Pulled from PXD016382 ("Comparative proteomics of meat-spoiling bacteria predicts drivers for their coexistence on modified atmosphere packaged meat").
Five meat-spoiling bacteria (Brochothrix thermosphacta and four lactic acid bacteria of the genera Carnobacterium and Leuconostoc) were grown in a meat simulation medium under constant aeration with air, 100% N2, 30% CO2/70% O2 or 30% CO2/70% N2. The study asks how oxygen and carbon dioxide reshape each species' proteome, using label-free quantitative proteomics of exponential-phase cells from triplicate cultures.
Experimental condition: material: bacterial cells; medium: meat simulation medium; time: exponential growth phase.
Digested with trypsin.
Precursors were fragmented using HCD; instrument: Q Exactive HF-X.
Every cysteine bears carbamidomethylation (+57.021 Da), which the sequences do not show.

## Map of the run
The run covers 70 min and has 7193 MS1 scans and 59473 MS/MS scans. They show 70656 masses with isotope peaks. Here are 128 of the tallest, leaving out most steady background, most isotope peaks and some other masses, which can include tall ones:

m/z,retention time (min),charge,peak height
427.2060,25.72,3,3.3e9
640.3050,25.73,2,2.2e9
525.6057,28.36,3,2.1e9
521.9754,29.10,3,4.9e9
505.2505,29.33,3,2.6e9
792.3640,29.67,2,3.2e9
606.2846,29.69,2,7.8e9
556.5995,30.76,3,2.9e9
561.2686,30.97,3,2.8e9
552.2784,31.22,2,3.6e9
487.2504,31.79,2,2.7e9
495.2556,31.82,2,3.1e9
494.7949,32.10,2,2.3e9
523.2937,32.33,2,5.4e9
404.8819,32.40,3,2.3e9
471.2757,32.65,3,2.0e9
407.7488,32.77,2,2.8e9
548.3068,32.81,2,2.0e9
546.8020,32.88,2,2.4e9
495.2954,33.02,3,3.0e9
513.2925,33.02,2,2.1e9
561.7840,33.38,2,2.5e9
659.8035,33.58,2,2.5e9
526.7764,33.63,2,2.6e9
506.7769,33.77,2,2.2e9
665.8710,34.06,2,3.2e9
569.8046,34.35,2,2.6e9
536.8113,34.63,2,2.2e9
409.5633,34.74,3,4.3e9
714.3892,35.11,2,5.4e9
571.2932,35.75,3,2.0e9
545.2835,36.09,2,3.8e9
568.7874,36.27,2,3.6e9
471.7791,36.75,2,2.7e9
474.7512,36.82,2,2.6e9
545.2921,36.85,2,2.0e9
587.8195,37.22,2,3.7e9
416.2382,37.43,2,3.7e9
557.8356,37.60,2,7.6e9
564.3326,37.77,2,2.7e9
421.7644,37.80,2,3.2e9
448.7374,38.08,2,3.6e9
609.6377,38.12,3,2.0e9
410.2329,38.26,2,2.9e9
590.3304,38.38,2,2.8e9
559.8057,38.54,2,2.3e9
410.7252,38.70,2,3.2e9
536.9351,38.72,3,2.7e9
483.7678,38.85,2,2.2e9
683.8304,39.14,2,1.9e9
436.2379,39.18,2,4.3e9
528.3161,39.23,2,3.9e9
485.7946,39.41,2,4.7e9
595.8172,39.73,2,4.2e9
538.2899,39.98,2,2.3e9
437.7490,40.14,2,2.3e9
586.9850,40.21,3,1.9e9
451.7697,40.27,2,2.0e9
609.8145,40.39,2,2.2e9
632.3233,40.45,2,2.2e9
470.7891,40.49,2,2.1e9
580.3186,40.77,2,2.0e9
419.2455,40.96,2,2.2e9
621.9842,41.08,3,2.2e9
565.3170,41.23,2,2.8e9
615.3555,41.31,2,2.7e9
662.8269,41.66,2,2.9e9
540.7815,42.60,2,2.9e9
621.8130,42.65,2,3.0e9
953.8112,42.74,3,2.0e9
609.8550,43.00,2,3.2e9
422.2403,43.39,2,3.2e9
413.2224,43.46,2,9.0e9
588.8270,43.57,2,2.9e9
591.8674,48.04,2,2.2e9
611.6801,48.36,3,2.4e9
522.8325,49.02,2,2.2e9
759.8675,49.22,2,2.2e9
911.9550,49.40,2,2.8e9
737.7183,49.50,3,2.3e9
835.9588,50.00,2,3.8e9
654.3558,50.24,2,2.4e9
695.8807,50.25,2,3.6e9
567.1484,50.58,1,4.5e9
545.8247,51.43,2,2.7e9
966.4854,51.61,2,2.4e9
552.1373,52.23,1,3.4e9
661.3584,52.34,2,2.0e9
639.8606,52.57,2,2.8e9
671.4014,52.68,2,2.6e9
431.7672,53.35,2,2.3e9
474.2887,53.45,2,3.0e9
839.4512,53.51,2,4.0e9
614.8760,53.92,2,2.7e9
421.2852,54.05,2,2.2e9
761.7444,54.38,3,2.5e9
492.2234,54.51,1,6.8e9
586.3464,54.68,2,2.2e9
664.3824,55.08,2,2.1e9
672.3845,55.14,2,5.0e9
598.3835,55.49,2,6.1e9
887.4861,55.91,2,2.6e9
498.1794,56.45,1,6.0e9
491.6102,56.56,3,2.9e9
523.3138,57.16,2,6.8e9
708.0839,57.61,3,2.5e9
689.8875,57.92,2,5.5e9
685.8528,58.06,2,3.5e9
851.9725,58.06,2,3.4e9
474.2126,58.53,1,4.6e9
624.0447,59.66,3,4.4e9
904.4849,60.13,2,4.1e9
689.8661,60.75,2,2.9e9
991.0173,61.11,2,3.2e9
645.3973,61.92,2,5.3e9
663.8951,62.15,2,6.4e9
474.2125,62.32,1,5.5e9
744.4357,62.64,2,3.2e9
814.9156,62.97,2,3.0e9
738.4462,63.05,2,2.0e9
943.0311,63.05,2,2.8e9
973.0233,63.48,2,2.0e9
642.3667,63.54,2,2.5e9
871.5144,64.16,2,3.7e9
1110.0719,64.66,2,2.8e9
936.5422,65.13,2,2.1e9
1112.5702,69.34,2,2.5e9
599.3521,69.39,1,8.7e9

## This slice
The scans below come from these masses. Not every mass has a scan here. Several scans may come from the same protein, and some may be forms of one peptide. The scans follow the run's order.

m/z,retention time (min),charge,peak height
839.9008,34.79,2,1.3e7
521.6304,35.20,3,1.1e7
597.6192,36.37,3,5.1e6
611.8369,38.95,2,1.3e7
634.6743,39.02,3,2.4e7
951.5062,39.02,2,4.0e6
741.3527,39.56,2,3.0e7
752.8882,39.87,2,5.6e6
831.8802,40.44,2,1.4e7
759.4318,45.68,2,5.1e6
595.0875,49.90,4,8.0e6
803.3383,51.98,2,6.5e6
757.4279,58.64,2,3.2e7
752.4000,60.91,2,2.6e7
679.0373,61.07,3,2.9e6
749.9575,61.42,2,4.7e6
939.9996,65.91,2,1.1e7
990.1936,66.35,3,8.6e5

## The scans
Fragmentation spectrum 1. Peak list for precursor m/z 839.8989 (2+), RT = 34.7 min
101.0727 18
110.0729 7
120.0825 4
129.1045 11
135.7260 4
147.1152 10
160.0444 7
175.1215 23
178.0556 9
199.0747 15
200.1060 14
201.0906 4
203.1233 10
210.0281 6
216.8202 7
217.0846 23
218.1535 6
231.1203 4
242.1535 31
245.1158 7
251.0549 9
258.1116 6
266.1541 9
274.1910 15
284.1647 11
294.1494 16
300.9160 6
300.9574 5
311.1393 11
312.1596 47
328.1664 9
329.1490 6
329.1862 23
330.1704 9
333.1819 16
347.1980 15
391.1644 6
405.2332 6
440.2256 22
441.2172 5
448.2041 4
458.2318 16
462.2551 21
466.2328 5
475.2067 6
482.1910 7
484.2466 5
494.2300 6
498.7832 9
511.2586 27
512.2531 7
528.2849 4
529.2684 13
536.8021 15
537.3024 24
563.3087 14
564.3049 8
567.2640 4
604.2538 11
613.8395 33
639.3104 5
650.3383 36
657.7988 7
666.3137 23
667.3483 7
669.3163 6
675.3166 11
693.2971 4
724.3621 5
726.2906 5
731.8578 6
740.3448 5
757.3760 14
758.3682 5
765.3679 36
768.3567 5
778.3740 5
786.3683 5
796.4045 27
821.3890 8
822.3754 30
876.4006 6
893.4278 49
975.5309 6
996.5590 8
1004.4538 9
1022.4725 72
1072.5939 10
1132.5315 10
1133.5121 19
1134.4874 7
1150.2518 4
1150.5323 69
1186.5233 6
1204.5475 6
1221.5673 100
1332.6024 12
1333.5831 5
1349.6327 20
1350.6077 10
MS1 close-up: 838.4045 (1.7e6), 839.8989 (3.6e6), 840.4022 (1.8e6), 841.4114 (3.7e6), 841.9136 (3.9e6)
Labelled peaks:
y1 +R: 175.1215
y2 +V: 274.1910
y3 +M: 405.2332
y4 +G: 462.2551
y5 +T: 563.3087
y6 +S: 650.3383
y7 +D: 765.3679
y8 +Q: 893.4278
y9 +E: 1022.4725
y10 +Q: 1150.5323
y11 +A: 1221.5673
y12 +Q: 1349.6327
y12++: 675.3166
y13++ +I: 731.8578
b2 +ES: 217.0846
b3 +I: 330.1704
b4 +Q: 458.2318
b5 +A: 529.2684
b7 +QE: 786.3683
y8-NH3: 876.4006
y9-H2O: 1004.4538
y10-NH3: 1133.5121
y11-NH3: 1204.5475
y12-NH3: 1332.6024
y12-H2O++: 666.3137
b2-H2O: 199.0747
b3-H2O: 312.1596
b5-H2O: 511.2586
b7-H2O: 768.3567
internal QA: 200.1060
internal MV-CO: 203.1233
internal MV: 231.1203
internal IQ: 242.1535
internal QE: 258.1116
internal AQE-H2O: 311.1393
internal QAQ: 328.1664
internal AQE: 329.1490
internal SIQ: 329.1862
Q immonium: 101.0727
Putative IDs:
1. ESIQAQEQDSTGMVR 0.99

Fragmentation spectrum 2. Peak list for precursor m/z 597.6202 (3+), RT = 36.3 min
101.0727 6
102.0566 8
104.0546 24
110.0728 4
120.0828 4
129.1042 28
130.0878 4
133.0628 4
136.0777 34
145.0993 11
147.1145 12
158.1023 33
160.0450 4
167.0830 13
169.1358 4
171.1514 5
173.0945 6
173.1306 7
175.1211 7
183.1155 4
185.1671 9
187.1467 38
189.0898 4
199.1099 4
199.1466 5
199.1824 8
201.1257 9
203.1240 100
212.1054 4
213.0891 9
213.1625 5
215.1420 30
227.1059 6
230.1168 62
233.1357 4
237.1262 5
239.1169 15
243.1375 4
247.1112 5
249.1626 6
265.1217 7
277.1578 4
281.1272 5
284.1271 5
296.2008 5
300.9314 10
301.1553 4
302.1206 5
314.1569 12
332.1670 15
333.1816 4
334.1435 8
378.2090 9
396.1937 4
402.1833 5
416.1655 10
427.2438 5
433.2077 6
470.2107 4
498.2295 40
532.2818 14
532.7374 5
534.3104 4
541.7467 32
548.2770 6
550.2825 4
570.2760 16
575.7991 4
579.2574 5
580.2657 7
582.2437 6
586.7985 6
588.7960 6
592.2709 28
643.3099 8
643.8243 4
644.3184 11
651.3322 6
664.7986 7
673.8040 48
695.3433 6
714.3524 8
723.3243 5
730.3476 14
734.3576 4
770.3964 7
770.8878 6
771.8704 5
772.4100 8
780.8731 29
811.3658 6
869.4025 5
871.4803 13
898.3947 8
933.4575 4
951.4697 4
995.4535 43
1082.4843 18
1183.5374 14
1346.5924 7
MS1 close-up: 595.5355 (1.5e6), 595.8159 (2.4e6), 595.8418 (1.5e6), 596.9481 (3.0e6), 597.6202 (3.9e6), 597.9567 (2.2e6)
Labelled peaks:
y1 +K: 147.1145
y4 +SCR: 550.2825
y5 +T: 651.3322
y6 +C: 811.3658
y7 +S: 898.3947
y8 +P: 995.4535
y8++: 498.2295
y9 +S: 1082.4843
y9++: 541.7467
y10 +T: 1183.5374
y10++: 592.2709
y11 +Y: 1346.5924
y11++: 673.8040
y12++ +L: 730.3476
y13++ +T: 780.8731
b3 +MVT: 332.1670
y1-H2O: 129.1042
y1-NH3: 130.0878
y9-H2O++: 532.7374
y11-H2O++: 664.7986
y13-H2O++: 771.8704
b3-H2O: 314.1569
b4-H2O: 427.2438
a2: 203.1240
internal VT-CO: 173.1306
internal VT-H2O: 183.1155
internal TL-CO: 187.1467
internal TS: 189.0898
internal VT: 201.1257
internal TL: 215.1420
internal YT-CO: 237.1262
internal YT-H2O: 247.1112
internal LY-CO: 249.1626
internal YT: 265.1217
internal LY: 277.1578
internal TLY: 378.2090
M immonium: 104.0546
Y immonium: 136.0777
Putative IDs:
1. MVTLYTSPSCTSCRK 0.99

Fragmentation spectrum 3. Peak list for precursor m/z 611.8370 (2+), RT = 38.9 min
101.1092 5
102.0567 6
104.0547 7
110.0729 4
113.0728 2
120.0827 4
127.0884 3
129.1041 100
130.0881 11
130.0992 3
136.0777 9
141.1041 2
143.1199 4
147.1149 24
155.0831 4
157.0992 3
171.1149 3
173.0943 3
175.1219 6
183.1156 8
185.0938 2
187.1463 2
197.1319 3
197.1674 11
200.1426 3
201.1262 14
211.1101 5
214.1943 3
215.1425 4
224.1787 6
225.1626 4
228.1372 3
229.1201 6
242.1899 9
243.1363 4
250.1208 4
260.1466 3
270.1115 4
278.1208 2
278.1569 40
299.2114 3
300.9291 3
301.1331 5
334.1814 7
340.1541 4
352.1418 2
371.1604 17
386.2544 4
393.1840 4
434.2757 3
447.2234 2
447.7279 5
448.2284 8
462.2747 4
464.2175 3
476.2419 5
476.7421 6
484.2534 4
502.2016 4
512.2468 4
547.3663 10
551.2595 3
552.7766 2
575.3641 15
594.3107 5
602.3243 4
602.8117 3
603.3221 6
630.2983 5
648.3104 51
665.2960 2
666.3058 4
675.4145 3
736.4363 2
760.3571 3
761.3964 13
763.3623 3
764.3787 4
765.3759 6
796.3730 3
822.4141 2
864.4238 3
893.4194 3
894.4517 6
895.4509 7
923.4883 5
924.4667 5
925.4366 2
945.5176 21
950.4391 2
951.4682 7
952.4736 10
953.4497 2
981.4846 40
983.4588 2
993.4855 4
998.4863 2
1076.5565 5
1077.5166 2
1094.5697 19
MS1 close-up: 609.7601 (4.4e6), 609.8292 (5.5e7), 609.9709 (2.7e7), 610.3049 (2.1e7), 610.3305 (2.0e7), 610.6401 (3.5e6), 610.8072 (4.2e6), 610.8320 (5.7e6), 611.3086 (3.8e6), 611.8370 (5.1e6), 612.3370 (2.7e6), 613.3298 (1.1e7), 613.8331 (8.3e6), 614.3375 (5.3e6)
Labelled peaks:
y1 +K: 147.1149
y2 +M: 278.1569
y3 +D: 393.1840
y5 +SA: 551.2595
y6 +P: 648.3104
y7 +L: 761.3964
y8 +Y: 924.4667
y9 +G: 981.4846
y10 +L: 1094.5697
b2 +KL: 242.1899
b3 +G: 299.2114
b4 +Y: 462.2747
b5 +L: 575.3641
b9: 945.5176
b10 +M: 1076.5565
y1-H2O: 129.1041
y1-NH3: 130.0881
y2-H2O: 260.1466
y6-H2O: 630.2983
b2-H2O: 224.1787
b2-NH3: 225.1626
a1: 101.1092
a2: 214.1943
a5: 547.3663
prec-NH3++: 603.3221
internal LG-CO: 143.1199
internal PS-CO: 157.0992
internal LG: 171.1149
internal PS: 185.0938
internal LGY: 334.1814
internal PSAD: 371.1604
internal PSADM: 502.2016
M immonium: 104.0547
Y immonium: 136.0777
Putative IDs:
1. KLGYLPSADMK 0.99

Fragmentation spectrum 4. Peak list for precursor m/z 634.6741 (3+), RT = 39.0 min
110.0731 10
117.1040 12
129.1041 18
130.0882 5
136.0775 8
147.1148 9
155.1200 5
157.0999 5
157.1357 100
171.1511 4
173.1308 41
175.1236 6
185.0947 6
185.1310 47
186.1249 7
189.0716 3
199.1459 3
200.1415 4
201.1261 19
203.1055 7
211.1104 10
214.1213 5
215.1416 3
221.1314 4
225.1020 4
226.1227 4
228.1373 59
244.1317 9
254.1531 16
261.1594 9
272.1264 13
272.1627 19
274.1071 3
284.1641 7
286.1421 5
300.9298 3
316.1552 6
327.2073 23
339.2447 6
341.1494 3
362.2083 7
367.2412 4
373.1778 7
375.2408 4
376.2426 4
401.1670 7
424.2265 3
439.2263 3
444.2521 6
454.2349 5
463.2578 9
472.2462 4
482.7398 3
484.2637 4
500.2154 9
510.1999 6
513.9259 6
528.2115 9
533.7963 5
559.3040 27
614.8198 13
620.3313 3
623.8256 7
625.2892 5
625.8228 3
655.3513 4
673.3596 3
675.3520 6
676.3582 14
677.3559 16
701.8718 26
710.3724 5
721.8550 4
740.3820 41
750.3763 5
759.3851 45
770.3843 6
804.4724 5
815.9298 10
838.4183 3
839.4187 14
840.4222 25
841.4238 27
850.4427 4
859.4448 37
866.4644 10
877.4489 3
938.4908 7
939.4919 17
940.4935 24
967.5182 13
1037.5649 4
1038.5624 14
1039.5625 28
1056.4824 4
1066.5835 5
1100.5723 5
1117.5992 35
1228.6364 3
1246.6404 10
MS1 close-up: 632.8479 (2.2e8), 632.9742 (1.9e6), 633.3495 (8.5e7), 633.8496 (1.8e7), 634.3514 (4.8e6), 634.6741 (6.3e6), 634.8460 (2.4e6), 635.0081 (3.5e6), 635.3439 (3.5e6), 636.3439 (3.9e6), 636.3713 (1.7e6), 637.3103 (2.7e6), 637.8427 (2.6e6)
Labelled peaks:
y1 +K: 147.1148
y2 +N: 261.1594
y3 +T: 362.2083
y4 +T: 463.2578
y7 +KNV: 804.4724
y10 +PTD: 1117.5992
y10++: 559.3040
y11 +E: 1246.6404
y11++: 623.8256
y12++ +V: 673.3596
y13++ +G: 701.8718
y14++ +D: 759.3851
y15++ +I: 815.9298
y16++ +S: 859.4448
b2 +AL: 185.1310
b3 +S: 272.1627
y1-H2O: 129.1041
y1-NH3: 130.0882
y2-NH3: 244.1317
y10-NH3: 1100.5723
y11-H2O: 1228.6364
y11-H2O++: 614.8198
y14-H2O++: 750.3763
y16-H2O++: 850.4427
b3-H2O: 254.1531
b4-H2O: 367.2412
a2: 157.1357
internal GV: 157.0999
internal LS-CO: 173.1308
internal TT-H2O: 185.0947
internal NV-CO: 186.1249
internal LS: 201.1261
internal TT: 203.1055
internal NV: 214.1213
internal DGV: 272.1264
internal IDG: 286.1421
internal SID: 316.1552
internal SIDG: 373.1778
internal PTDKNV: 655.3513
Putative IDs:
1. ALSIDGVEPTDKNVTTNK 0.99

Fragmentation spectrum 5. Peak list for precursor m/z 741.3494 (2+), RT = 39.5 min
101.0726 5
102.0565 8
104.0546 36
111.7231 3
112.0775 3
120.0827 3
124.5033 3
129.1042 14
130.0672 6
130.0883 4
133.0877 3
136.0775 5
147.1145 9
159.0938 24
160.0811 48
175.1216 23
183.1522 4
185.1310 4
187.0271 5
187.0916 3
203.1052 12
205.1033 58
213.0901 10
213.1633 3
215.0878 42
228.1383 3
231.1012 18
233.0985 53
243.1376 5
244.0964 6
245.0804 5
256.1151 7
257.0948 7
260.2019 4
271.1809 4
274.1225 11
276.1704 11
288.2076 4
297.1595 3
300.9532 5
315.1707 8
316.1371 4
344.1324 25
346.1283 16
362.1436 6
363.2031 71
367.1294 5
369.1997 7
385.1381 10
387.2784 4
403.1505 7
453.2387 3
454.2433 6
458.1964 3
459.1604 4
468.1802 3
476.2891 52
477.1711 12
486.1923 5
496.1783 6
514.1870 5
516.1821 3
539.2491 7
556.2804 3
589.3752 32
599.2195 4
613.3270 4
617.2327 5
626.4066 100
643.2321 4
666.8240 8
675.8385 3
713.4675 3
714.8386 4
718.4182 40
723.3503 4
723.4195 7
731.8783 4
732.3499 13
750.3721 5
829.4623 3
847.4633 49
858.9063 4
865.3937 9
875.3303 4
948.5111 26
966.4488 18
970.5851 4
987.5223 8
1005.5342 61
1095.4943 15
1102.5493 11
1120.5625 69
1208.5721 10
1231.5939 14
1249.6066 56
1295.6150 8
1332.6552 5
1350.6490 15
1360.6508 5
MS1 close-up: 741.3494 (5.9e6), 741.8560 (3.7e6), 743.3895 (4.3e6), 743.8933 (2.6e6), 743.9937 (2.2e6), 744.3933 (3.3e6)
Labelled peaks:
y1 +R: 175.1216
y2 +T: 276.1704
y3 +S: 363.2031
y4 +I: 476.2891
y5 +I: 589.3752
y6 +E: 718.4182
y7 +E: 847.4633
y8 +T: 948.5111
y9 +G: 1005.5342
y10 +D: 1120.5625
y11 +E: 1249.6066
y12 +T: 1350.6490
b2 +MT: 233.0985
b3 +E: 362.1436
b4 +D: 477.1711
y9-H2O: 987.5223
y10-H2O: 1102.5493
y11-H2O: 1231.5939
y12-H2O: 1332.6552
y12-H2O++: 666.8240
b2-H2O: 215.0878
b3-H2O: 344.1324
b4-H2O: 459.1604
b5-H2O: 516.1821
b6-H2O: 617.2327
a2: 205.1033
prec-H2O++: 732.3499
internal TE-CO: 203.1052
internal TE-H2O: 213.0901
internal TE: 231.1012
internal EI: 243.1376
internal ED: 245.0804
internal TED: 346.1283
internal TEDG: 403.1505
E immonium: 102.0565
M immonium: 104.0546
Putative IDs:
1. MTEDGTEEIISTR 0.90
Apparently also in the isolation window: WSIETDTTNEGTK [z=2] - y1 147.1145, b2 274.1225, y7 750.3721, y9 966.4488, y10 1095.4943, y11 1208.5721, y12 1295.6150

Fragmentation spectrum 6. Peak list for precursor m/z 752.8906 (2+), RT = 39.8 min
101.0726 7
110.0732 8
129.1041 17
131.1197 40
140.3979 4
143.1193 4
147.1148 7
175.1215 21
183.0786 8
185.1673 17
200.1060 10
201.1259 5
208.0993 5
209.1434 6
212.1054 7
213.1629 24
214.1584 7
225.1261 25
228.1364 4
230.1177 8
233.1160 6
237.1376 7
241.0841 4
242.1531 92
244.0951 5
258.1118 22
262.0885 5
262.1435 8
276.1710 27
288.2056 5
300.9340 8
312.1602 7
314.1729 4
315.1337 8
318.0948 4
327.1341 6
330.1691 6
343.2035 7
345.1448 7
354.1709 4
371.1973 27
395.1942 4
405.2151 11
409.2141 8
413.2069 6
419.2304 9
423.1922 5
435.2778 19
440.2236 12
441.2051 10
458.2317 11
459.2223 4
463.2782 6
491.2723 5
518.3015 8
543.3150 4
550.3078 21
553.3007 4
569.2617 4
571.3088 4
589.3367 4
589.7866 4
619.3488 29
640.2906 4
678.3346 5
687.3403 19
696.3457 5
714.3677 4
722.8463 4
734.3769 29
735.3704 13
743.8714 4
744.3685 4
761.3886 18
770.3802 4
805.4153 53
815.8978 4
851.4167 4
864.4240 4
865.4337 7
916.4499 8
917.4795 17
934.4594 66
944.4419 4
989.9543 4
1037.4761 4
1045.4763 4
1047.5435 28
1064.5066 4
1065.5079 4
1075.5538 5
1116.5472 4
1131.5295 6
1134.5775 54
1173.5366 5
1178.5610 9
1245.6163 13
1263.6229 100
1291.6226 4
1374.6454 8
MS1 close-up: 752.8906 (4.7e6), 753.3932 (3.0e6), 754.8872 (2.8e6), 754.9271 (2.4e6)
Labelled peaks:
y1 +R: 175.1215
y2 +T: 276.1710
y3 +E: 405.2151
y4 +I: 518.3015
y5 +T: 619.3488
y6 +D: 734.3769
y7 +A: 805.4153
y8 +E: 934.4594
y9 +L: 1047.5435
y10 +S: 1134.5775
y11 +E: 1263.6229
y12++ +Q: 696.3457
b2 +IQ: 242.1531
b3 +E: 371.1973
b4 +S: 458.2317
y8-H2O: 916.4499
y8-NH3++: 459.2223
y11-H2O: 1245.6163
y12-NH3: 1374.6454
y12-H2O++: 687.3403
b2-NH3: 225.1261
b3-NH3: 354.1709
b4-H2O: 440.2236
b4-NH3: 441.2051
b5-H2O: 553.3007
a2: 214.1584
a3: 343.2035
prec-NH3++: 744.3685
internal SL: 201.1259
internal QE-CO: 230.1177
internal QE: 258.1118
internal ESL-H2O: 312.1602
internal LEA: 314.1729
internal QES-H2O: 327.1341
internal ESL: 330.1691
internal QES: 345.1448
Q immonium: 101.0726
Putative IDs:
1. IQESLEADTIETR 0.99

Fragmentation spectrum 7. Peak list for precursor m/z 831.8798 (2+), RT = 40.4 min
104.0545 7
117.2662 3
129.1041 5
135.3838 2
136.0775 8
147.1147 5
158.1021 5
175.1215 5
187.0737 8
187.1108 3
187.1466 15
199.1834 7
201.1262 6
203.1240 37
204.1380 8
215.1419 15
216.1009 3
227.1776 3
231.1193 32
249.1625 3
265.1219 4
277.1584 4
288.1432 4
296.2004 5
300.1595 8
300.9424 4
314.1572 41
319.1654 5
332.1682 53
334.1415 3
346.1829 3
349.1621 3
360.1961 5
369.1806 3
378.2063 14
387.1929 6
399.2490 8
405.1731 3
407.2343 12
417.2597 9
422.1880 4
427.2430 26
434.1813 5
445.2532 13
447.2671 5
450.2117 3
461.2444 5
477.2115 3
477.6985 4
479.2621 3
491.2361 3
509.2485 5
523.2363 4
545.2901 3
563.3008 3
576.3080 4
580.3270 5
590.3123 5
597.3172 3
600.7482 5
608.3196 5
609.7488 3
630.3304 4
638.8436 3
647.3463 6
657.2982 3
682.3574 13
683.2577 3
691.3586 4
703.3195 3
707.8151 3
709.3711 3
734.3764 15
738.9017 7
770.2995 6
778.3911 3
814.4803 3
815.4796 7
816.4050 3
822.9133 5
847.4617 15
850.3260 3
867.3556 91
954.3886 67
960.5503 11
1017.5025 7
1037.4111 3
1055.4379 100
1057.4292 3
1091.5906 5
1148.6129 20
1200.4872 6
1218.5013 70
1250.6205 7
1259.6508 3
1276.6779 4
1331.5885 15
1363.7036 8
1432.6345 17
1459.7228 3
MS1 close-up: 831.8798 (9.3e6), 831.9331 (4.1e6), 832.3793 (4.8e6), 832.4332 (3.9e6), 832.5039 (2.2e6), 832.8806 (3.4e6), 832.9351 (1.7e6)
Against scan 2, the neutral mass is about 128.09 Da lighter. Shared peaks include that scan's b3. Moved by the same mass, divided by the ion's charge: that scan's y4 to 422.1880 (y3 here), y5 to 523.2363 (y4 here), y7 to 770.2995 (y6 here), y8 to 867.3556 (y7 here), y8++ to 434.1813 (y7++ here).
Labelled peaks:
y1 +R: 175.1215
y3 +SC: 422.1880
y4 +T: 523.2363
y6 +SC: 770.2995
y7 +P: 867.3556
y7++: 434.1813
y8 +S: 954.3886
y8++: 477.6985
y9 +T: 1055.4379
y10 +Y: 1218.5013
y10++: 609.7488
y11 +L: 1331.5885
y12 +T: 1432.6345
b2 +MV: 231.1193
b3 +T: 332.1682
b4 +L: 445.2532
b5 +Y: 608.3196
b6 +T: 709.3711
y7-NH3: 850.3260
y10-H2O: 1200.4872
y10-H2O++: 600.7482
y11-H2O++: 657.2982
y12-H2O++: 707.8151
b3-H2O: 314.1572
b4-H2O: 427.2430
b5-H2O: 590.3123
b6-H2O: 691.3586
b7-H2O: 778.3911
a2: 203.1240
a4: 417.2597
a5: 580.3270
internal TL-CO: 187.1466
internal VT: 201.1262
internal TL: 215.1419
internal LY-CO: 249.1625
internal YT: 265.1219
internal LY: 277.1584
internal TLY-H2O: 360.1961
internal TLY: 378.2063
M immonium: 104.0545
Y immonium: 136.0775
Putative IDs:
1. MVTLYTSPSCTSCR 0.99
Apparently also in the isolation window: GEISQGMILSAEKDGK [z=2] - y1 147.1147, b2 187.0737, y2 204.1380, b3 300.1595, y3 319.1654, b4 387.1929, y5 576.3080, y6 647.3463, b7 703.3195, y7 734.3764, b8 816.4050, y8 847.4617, y9 960.5503, y10 1091.5906, y11 1148.6129, y12 1276.6779, y13 1363.7036, b14 1459.7228

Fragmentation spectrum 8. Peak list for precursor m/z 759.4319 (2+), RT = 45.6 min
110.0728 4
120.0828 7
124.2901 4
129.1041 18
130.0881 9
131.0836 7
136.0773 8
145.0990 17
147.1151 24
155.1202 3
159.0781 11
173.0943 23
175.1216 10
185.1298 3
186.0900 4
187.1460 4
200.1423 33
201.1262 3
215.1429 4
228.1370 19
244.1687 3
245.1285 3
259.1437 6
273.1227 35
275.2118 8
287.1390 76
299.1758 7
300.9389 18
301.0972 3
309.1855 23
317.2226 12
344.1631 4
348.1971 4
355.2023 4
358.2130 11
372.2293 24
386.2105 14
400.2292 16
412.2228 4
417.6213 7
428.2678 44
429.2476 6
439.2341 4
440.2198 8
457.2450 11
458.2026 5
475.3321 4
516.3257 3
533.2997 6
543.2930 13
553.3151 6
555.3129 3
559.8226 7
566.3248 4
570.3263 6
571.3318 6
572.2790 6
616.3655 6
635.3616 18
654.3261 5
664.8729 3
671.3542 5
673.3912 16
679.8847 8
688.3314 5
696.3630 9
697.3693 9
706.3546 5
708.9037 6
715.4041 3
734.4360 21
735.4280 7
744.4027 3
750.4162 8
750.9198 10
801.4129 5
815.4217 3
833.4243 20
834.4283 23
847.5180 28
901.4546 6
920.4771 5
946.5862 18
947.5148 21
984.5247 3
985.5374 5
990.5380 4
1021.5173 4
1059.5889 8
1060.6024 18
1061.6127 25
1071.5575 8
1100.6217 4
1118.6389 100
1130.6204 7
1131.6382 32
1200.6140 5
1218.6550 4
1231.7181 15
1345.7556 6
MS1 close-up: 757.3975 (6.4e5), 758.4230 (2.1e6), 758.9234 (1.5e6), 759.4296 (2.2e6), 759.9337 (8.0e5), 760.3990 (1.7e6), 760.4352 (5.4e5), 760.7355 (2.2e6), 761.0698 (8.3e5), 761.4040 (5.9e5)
Labelled peaks: nothing assigned
Putative IDs: not identified

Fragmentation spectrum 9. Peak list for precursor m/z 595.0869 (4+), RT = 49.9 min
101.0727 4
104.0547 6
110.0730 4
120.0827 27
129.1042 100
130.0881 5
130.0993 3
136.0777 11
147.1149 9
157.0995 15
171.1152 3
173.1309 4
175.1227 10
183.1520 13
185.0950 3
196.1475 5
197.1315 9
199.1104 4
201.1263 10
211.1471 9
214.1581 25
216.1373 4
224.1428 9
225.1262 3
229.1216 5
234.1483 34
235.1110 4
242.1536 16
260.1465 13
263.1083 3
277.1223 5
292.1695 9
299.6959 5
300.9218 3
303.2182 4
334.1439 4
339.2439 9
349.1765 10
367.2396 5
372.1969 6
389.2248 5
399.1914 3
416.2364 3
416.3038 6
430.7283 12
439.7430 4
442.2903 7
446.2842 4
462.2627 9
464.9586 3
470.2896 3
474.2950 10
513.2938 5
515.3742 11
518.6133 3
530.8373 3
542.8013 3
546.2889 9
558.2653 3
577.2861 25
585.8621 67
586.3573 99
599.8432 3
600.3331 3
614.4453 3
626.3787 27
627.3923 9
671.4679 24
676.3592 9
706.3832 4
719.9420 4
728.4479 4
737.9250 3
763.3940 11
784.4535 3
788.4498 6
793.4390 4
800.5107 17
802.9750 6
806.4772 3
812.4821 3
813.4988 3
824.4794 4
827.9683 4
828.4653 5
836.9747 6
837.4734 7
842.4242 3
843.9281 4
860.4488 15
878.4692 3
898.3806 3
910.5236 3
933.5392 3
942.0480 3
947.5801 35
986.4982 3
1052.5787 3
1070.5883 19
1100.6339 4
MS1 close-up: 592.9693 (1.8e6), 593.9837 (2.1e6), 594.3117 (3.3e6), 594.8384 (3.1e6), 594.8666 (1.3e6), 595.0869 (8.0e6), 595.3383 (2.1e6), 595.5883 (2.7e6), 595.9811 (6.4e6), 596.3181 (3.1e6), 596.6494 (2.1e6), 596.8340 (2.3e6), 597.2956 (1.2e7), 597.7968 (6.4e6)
Labelled peaks: nothing assigned
Putative IDs: unknown

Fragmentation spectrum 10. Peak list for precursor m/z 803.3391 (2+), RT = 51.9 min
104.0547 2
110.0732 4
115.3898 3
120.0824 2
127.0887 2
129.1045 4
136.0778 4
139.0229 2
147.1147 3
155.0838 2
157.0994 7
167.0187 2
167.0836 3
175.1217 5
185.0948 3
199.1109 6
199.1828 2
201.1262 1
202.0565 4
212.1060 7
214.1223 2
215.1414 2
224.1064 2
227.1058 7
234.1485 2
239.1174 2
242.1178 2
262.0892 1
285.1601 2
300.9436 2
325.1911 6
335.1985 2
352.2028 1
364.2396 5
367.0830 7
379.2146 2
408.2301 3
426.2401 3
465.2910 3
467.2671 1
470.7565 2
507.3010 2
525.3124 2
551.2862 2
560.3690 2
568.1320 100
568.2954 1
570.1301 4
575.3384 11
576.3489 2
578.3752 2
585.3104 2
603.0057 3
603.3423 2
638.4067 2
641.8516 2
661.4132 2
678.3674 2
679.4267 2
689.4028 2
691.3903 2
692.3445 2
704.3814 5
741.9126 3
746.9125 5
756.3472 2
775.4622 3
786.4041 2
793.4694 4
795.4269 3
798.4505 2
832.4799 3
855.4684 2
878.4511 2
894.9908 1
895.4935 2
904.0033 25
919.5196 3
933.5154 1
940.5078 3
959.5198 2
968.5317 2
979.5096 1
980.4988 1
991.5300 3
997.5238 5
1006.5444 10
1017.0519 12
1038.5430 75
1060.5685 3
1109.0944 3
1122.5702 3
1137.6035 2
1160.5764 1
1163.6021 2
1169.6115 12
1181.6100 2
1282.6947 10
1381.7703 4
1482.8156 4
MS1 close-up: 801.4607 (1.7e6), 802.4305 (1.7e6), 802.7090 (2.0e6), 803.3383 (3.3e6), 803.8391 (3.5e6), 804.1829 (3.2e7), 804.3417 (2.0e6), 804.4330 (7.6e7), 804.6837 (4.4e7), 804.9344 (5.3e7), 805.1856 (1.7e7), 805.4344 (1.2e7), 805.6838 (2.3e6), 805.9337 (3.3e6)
Labelled peaks: nothing assigned
Putative IDs: not identified

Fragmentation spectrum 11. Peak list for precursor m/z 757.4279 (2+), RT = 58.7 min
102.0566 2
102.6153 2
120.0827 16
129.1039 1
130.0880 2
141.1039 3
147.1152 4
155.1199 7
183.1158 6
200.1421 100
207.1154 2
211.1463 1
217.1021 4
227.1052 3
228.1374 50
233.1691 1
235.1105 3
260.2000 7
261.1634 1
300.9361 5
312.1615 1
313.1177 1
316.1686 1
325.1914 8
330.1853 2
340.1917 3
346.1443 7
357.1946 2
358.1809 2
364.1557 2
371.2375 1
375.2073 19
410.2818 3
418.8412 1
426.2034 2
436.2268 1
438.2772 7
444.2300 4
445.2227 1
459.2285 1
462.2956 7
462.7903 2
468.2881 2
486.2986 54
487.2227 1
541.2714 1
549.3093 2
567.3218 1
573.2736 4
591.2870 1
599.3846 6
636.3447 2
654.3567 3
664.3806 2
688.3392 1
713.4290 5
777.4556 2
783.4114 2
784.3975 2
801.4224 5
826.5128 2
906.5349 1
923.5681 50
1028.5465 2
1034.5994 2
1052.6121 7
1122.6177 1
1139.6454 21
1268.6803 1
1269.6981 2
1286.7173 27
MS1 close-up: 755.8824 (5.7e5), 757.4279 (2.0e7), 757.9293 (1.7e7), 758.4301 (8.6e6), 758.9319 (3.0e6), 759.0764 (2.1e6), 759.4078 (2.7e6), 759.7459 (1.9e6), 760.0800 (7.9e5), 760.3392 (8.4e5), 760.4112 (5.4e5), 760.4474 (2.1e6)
Labelled peaks:
y1 +K: 147.1152
y2 +I: 260.2000
y4 +PE: 486.2986
y5 +I: 599.3846
y6 +N: 713.4290
y7 +L: 826.5128
y8 +P: 923.5681
y9 +E: 1052.6121
y10 +S: 1139.6454
y11 +F: 1286.7173
b2 +NI: 228.1374
b3 +F: 375.2073
b5 +SE: 591.2870
b6 +P: 688.3392
b7 +L: 801.4224
b9 +NI: 1028.5465
y1-H2O: 129.1039
y1-NH3: 130.0880
y3-H2O: 371.2375
y4-H2O: 468.2881
y8-NH3: 906.5349
y9-H2O: 1034.5994
y10-NH3: 1122.6177
y11-NH3: 1269.6981
b3-H2O: 357.1946
b3-NH3: 358.1809
b4-H2O: 444.2300
b5-H2O: 573.2736
b7-H2O: 783.4114
b7-NH3: 784.3975
a2: 200.1421
internal FS-CO: 207.1154
internal PL: 211.1463
internal FS-H2O: 217.1021
internal EP: 227.1052
internal IF-CO: 233.1691
internal FS: 235.1105
internal IF: 261.1634
internal PLN: 325.1914
internal EPL: 340.1917
internal FSE-H2O: 346.1443
internal FSE: 364.1557
internal PLNI: 438.2772
E immonium: 102.0566
F immonium: 120.0827
Putative IDs:
1. NIFSEPLNIPEIK 0.99

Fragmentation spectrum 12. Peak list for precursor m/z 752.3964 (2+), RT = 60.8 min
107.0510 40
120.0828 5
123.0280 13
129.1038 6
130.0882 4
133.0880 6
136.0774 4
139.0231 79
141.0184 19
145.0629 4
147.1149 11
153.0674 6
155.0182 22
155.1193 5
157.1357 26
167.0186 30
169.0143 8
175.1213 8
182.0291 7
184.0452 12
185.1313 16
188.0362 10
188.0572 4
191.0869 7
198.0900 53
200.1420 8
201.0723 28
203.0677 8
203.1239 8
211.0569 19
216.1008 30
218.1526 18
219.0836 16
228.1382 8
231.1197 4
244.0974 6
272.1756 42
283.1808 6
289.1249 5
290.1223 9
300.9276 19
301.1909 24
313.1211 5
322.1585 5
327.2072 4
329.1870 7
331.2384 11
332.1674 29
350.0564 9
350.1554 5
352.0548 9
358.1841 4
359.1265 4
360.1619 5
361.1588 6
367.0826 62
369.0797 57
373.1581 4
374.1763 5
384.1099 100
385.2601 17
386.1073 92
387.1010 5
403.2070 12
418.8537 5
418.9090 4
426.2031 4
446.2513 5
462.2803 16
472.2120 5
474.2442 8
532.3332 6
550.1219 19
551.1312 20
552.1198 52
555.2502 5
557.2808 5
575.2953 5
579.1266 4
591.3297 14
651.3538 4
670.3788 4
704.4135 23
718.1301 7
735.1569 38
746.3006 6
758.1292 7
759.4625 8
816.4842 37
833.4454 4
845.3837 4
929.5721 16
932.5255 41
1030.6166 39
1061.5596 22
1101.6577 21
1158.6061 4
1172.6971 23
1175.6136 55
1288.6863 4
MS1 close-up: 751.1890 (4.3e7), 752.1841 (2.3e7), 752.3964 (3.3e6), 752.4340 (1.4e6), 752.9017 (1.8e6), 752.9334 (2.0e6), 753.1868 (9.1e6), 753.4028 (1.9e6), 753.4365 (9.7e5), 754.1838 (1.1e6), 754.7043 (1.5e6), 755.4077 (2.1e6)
Labelled peaks:
y1 +K: 147.1149
y2 +A: 218.1526
y3 +I: 331.2384
y4 +M: 462.2803
y5 +E: 591.3297
y6 +L: 704.4135
y8 +DI: 932.5255
y9 +E: 1061.5596
y10 +N: 1175.6136
b2 +GS: 145.0629
b3 +A: 216.1008
b4 +I: 329.1870
y1-H2O: 129.1038
y1-NH3: 130.0882
y2-H2O: 200.1420
b3-H2O: 198.0900
b5-NH3: 426.2031
b6-NH3: 555.2502
a4: 301.1909
Putative IDs:
1. GSAINEDILEMIAK 0.95

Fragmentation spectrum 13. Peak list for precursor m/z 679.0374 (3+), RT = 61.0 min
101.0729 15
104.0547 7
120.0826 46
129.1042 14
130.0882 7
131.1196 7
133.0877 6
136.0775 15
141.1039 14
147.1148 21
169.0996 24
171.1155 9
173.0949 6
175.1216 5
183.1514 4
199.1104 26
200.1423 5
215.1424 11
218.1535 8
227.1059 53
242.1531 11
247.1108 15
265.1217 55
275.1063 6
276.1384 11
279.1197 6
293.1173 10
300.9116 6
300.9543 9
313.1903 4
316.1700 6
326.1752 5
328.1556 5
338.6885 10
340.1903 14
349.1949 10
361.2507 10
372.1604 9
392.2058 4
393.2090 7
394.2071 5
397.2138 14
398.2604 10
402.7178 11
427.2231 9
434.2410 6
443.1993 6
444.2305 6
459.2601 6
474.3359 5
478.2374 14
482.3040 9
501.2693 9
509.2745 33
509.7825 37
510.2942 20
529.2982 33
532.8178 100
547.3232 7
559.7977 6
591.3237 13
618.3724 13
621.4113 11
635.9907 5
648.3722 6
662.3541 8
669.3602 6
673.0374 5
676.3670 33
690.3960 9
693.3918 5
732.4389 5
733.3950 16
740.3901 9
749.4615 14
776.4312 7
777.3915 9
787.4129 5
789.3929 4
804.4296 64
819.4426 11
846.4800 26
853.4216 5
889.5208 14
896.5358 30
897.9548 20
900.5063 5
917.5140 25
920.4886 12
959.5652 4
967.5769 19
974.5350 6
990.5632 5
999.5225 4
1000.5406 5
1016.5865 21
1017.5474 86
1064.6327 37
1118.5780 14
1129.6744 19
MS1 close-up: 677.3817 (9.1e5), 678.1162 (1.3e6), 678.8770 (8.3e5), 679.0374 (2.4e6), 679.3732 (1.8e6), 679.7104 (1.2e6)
Labelled peaks:
y1 +K: 147.1148
y3 +AM: 349.1949
y4 +E: 478.2374
y5 +I: 591.3237
y6 +V: 690.3960
y7 +E: 819.4426
y8 +T: 920.4886
y9 +P: 1017.5474
y9++: 509.2745
y10++ +T: 559.7977
b3 +RLQ: 398.2604
b4 +M: 529.2982
b5 +F: 676.3670
b5++: 338.6885
b6 +Q: 804.4296
b6++: 402.7178
b7 +I: 917.5140
b7++: 459.2601
b8++ +T: 509.7825
y1-H2O: 129.1042
y1-NH3: 130.0882
y9-H2O: 999.5225
b6-NH3++: 394.2071
b8-NH3++: 501.2693
a5: 648.3722
a6: 776.4312
a7: 889.5208
prec-H2O+++: 673.0374
internal PTE: 328.1556
internal PTEV: 427.2231
Q immonium: 101.0729
M immonium: 104.0547
F immonium: 120.0826
Putative IDs:
1. RLQMFQITPTEVIEAMK 0.98

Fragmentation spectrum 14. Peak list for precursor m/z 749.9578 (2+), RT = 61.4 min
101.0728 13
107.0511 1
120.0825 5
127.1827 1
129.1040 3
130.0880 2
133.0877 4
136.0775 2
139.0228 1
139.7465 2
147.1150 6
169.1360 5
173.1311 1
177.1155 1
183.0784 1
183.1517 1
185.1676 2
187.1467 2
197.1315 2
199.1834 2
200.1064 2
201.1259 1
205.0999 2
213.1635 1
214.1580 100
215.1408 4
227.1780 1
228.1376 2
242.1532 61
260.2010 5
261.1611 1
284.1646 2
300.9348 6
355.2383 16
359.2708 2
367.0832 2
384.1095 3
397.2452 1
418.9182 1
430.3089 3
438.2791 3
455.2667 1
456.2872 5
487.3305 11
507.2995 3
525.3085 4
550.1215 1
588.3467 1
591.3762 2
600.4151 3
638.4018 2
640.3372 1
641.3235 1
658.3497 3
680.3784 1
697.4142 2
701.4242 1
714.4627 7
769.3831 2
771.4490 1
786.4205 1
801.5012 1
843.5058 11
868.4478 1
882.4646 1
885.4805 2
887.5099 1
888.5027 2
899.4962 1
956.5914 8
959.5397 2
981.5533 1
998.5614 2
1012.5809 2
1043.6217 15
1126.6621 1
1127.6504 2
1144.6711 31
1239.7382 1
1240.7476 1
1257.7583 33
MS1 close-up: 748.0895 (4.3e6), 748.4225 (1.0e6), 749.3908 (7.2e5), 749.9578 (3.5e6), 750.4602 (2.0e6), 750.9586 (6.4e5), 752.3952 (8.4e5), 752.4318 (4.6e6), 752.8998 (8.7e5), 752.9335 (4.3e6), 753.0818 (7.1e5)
Labelled peaks: nothing assigned
Putative IDs: unassigned

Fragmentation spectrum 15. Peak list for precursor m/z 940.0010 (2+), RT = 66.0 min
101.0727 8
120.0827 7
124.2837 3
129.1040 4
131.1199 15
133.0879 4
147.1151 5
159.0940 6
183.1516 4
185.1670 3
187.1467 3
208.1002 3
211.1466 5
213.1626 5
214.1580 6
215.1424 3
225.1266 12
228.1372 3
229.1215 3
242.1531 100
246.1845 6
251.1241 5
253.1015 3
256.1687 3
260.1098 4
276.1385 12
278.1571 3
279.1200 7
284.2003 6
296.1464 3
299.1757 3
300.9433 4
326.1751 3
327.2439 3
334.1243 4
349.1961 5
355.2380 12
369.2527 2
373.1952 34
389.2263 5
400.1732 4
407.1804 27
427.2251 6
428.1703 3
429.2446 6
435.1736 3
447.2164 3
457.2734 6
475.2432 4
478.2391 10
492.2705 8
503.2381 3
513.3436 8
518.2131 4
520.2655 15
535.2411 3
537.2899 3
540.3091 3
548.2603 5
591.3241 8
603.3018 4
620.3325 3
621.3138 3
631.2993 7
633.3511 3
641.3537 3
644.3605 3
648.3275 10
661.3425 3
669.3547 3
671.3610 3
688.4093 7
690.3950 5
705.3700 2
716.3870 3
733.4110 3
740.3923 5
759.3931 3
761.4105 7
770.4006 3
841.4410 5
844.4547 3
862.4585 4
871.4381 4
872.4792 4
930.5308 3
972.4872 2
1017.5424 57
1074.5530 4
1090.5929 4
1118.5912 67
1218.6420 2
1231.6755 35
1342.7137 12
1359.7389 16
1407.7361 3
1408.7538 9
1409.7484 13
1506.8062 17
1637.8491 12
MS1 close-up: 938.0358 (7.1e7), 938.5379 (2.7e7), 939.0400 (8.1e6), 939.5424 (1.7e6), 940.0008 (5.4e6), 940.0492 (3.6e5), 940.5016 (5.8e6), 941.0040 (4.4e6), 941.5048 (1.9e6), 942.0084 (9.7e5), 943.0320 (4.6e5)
Compared with scan 13, the neutral mass is about 156.10 Da lighter. Shared peaks include that scan's y1, y3, y4, y5, y6 and y9. Shifted by that mass: that scan's b3 to 242.1531 (b2 here), b4 to 373.1952 (b3 here), b5 to 520.2655 (b4 here), b6 to 648.3275 (b5 here), b7 to 761.4105 (b6 here).
Labelled peaks:
y1 +K: 147.1151
y2 +M: 278.1571
y3 +A: 349.1961
y4 +E: 478.2391
y5 +I: 591.3241
y6 +V: 690.3950
y9 +PTE: 1017.5424
y10 +T: 1118.5912
y11 +I: 1231.6755
y12 +Q: 1359.7389
y13 +F: 1506.8062
y14 +M: 1637.8491
b2 +LQ: 242.1531
b3 +M: 373.1952
b4 +F: 520.2655
b5 +Q: 648.3275
b6 +I: 761.4105
b7 +T: 862.4585
y1-H2O: 129.1040
y12-NH3: 1342.7137
y12-H2O++: 671.3610
b2-NH3: 225.1266
b4-NH3: 503.2381
b5-NH3: 631.2993
b7-H2O: 844.4547
a2: 214.1580
a4: 492.2705
a5: 620.3325
a6: 733.4110
internal VI-CO: 185.1670
internal VI: 213.1626
internal EV: 229.1215
internal MF-CO: 251.1241
internal QM: 260.1098
internal FQ: 276.1385
internal MF: 279.1200
internal FQI: 389.2263
internal QMF: 407.1804
internal PTEV: 427.2251
internal QMFQ: 535.2411
internal PTEVI: 540.3091
internal PTEVIE: 669.3547
Q immonium: 101.0727
F immonium: 120.0827
Putative IDs:
1. LQMFQITPTEVIEAMK 0.99
Apparently also in the isolation window: TIWM(ox)LQAFLDKSPLAE [z=2] - b2 215.1424, b4 548.2603, b5 661.3425, y7 759.3931, y8 872.4792, y10 1090.5929

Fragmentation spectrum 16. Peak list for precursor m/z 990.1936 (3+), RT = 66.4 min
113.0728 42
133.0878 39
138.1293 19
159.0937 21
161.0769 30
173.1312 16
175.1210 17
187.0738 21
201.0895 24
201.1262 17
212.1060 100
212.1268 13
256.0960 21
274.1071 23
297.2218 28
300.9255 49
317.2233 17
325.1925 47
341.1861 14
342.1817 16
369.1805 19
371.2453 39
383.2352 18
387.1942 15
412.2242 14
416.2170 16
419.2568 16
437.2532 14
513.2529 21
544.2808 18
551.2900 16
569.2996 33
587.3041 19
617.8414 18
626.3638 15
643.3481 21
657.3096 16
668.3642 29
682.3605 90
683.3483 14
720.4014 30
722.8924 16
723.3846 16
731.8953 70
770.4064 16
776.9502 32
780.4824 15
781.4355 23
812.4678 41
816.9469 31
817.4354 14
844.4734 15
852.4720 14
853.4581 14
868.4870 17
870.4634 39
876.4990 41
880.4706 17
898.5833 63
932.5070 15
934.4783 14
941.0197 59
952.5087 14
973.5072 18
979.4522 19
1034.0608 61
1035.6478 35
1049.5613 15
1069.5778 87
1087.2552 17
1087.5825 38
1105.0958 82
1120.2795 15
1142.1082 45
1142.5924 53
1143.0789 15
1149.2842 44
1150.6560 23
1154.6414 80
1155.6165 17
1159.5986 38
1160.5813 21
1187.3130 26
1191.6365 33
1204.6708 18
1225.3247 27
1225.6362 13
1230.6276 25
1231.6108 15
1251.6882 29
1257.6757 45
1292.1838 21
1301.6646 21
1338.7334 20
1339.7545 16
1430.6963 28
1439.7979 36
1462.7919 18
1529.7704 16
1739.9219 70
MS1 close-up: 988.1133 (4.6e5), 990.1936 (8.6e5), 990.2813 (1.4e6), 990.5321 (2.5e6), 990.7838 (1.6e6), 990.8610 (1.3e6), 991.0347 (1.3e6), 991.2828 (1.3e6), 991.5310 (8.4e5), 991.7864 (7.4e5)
Labelled peaks:
y3 +LGK: 317.2233
y6 +TAH: 626.3638
y8 +FA: 844.4734
y9 +E: 973.5072
y11 +GE: 1159.5986
y12 +A: 1230.6276
y13 +A: 1301.6646
y14 +E: 1430.6963
y15 +V: 1529.7704
y17 +PL: 1739.9219
y17++: 870.4634
y18++ +Q: 934.4783
y23++: 1142.1082
y24++ +V: 1191.6365
b2 +GE: 187.0738
b3 +S: 274.1071
b4 +I: 387.1942
b6 +TV: 587.3041
b15: 1439.7979
y4-NH3: 437.2532
y22-NH3++: 1105.0958
b3-H2O: 256.0960
b4-H2O: 369.1805
b6-H2O: 569.2996
b7-H2O: 668.3642
Putative IDs:
1. GESITVVGSSALQPLVEAAGEEFATAHLGK 0.90

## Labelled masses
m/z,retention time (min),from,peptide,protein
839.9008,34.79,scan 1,ESIQAQEQDSTGMVR,Phosphate-binding protein (A0AAW8RAF7)
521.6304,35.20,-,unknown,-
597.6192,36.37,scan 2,MVTLYTSPSCTSCRK,spxA
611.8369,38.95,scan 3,KLGYLPSADMK,Phosphate-binding protein (A0AAW8RAF7)
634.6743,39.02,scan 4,ALSIDGVEPTDKNVTTNK,Phosphate-binding protein (A0AAW8RAF7)
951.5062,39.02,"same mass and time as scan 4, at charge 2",ALSIDGVEPTDKNVTTNK,Phosphate-binding protein (A0AAW8RAF7)
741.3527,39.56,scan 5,MTEDGTEEIISTR,spxA
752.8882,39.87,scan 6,IQESLEADTIETR,rnmV
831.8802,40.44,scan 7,MVTLYTSPSCTSCR,spxA
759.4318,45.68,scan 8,unknown,-
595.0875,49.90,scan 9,unknown,-
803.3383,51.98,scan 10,unknown,-
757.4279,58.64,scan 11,NIFSEPLNIPEIK,spxA
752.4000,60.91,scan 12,GSAINEDILEMIAK,rnmV
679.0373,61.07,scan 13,RLQMFQITPTEVIEAMK,rnmV
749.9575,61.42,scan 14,unknown,-
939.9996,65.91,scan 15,LQMFQITPTEVIEAMK,rnmV
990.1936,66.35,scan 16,GESITVVGSSALQPLVEAAGEEFATAHLGK,Phosphate-binding protein (A0AAW8RAF7)

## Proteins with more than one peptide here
- Scans 1, 3, 4 and 16: 4 peptides of Phosphate-binding protein (MX635_08100, A0AAW8RAF7). These scans cover residues 29-58, 172-186, 210-227 and 265-275 of its 288 residues.
- Scans 2, 5, 7 and 11: 4 peptides of Global transcriptional regulator Spx (spxA, A0AAW8RDK2). These scans cover residues 1-15, 31-43 and 48-60 of its 132 residues.
- Scans 6, 12, 13 and 15: 4 peptides of Ribonuclease M5 (rnmV, A0A2R8A451). These scans cover residues 19-45 and 162-178 of its 189 residues.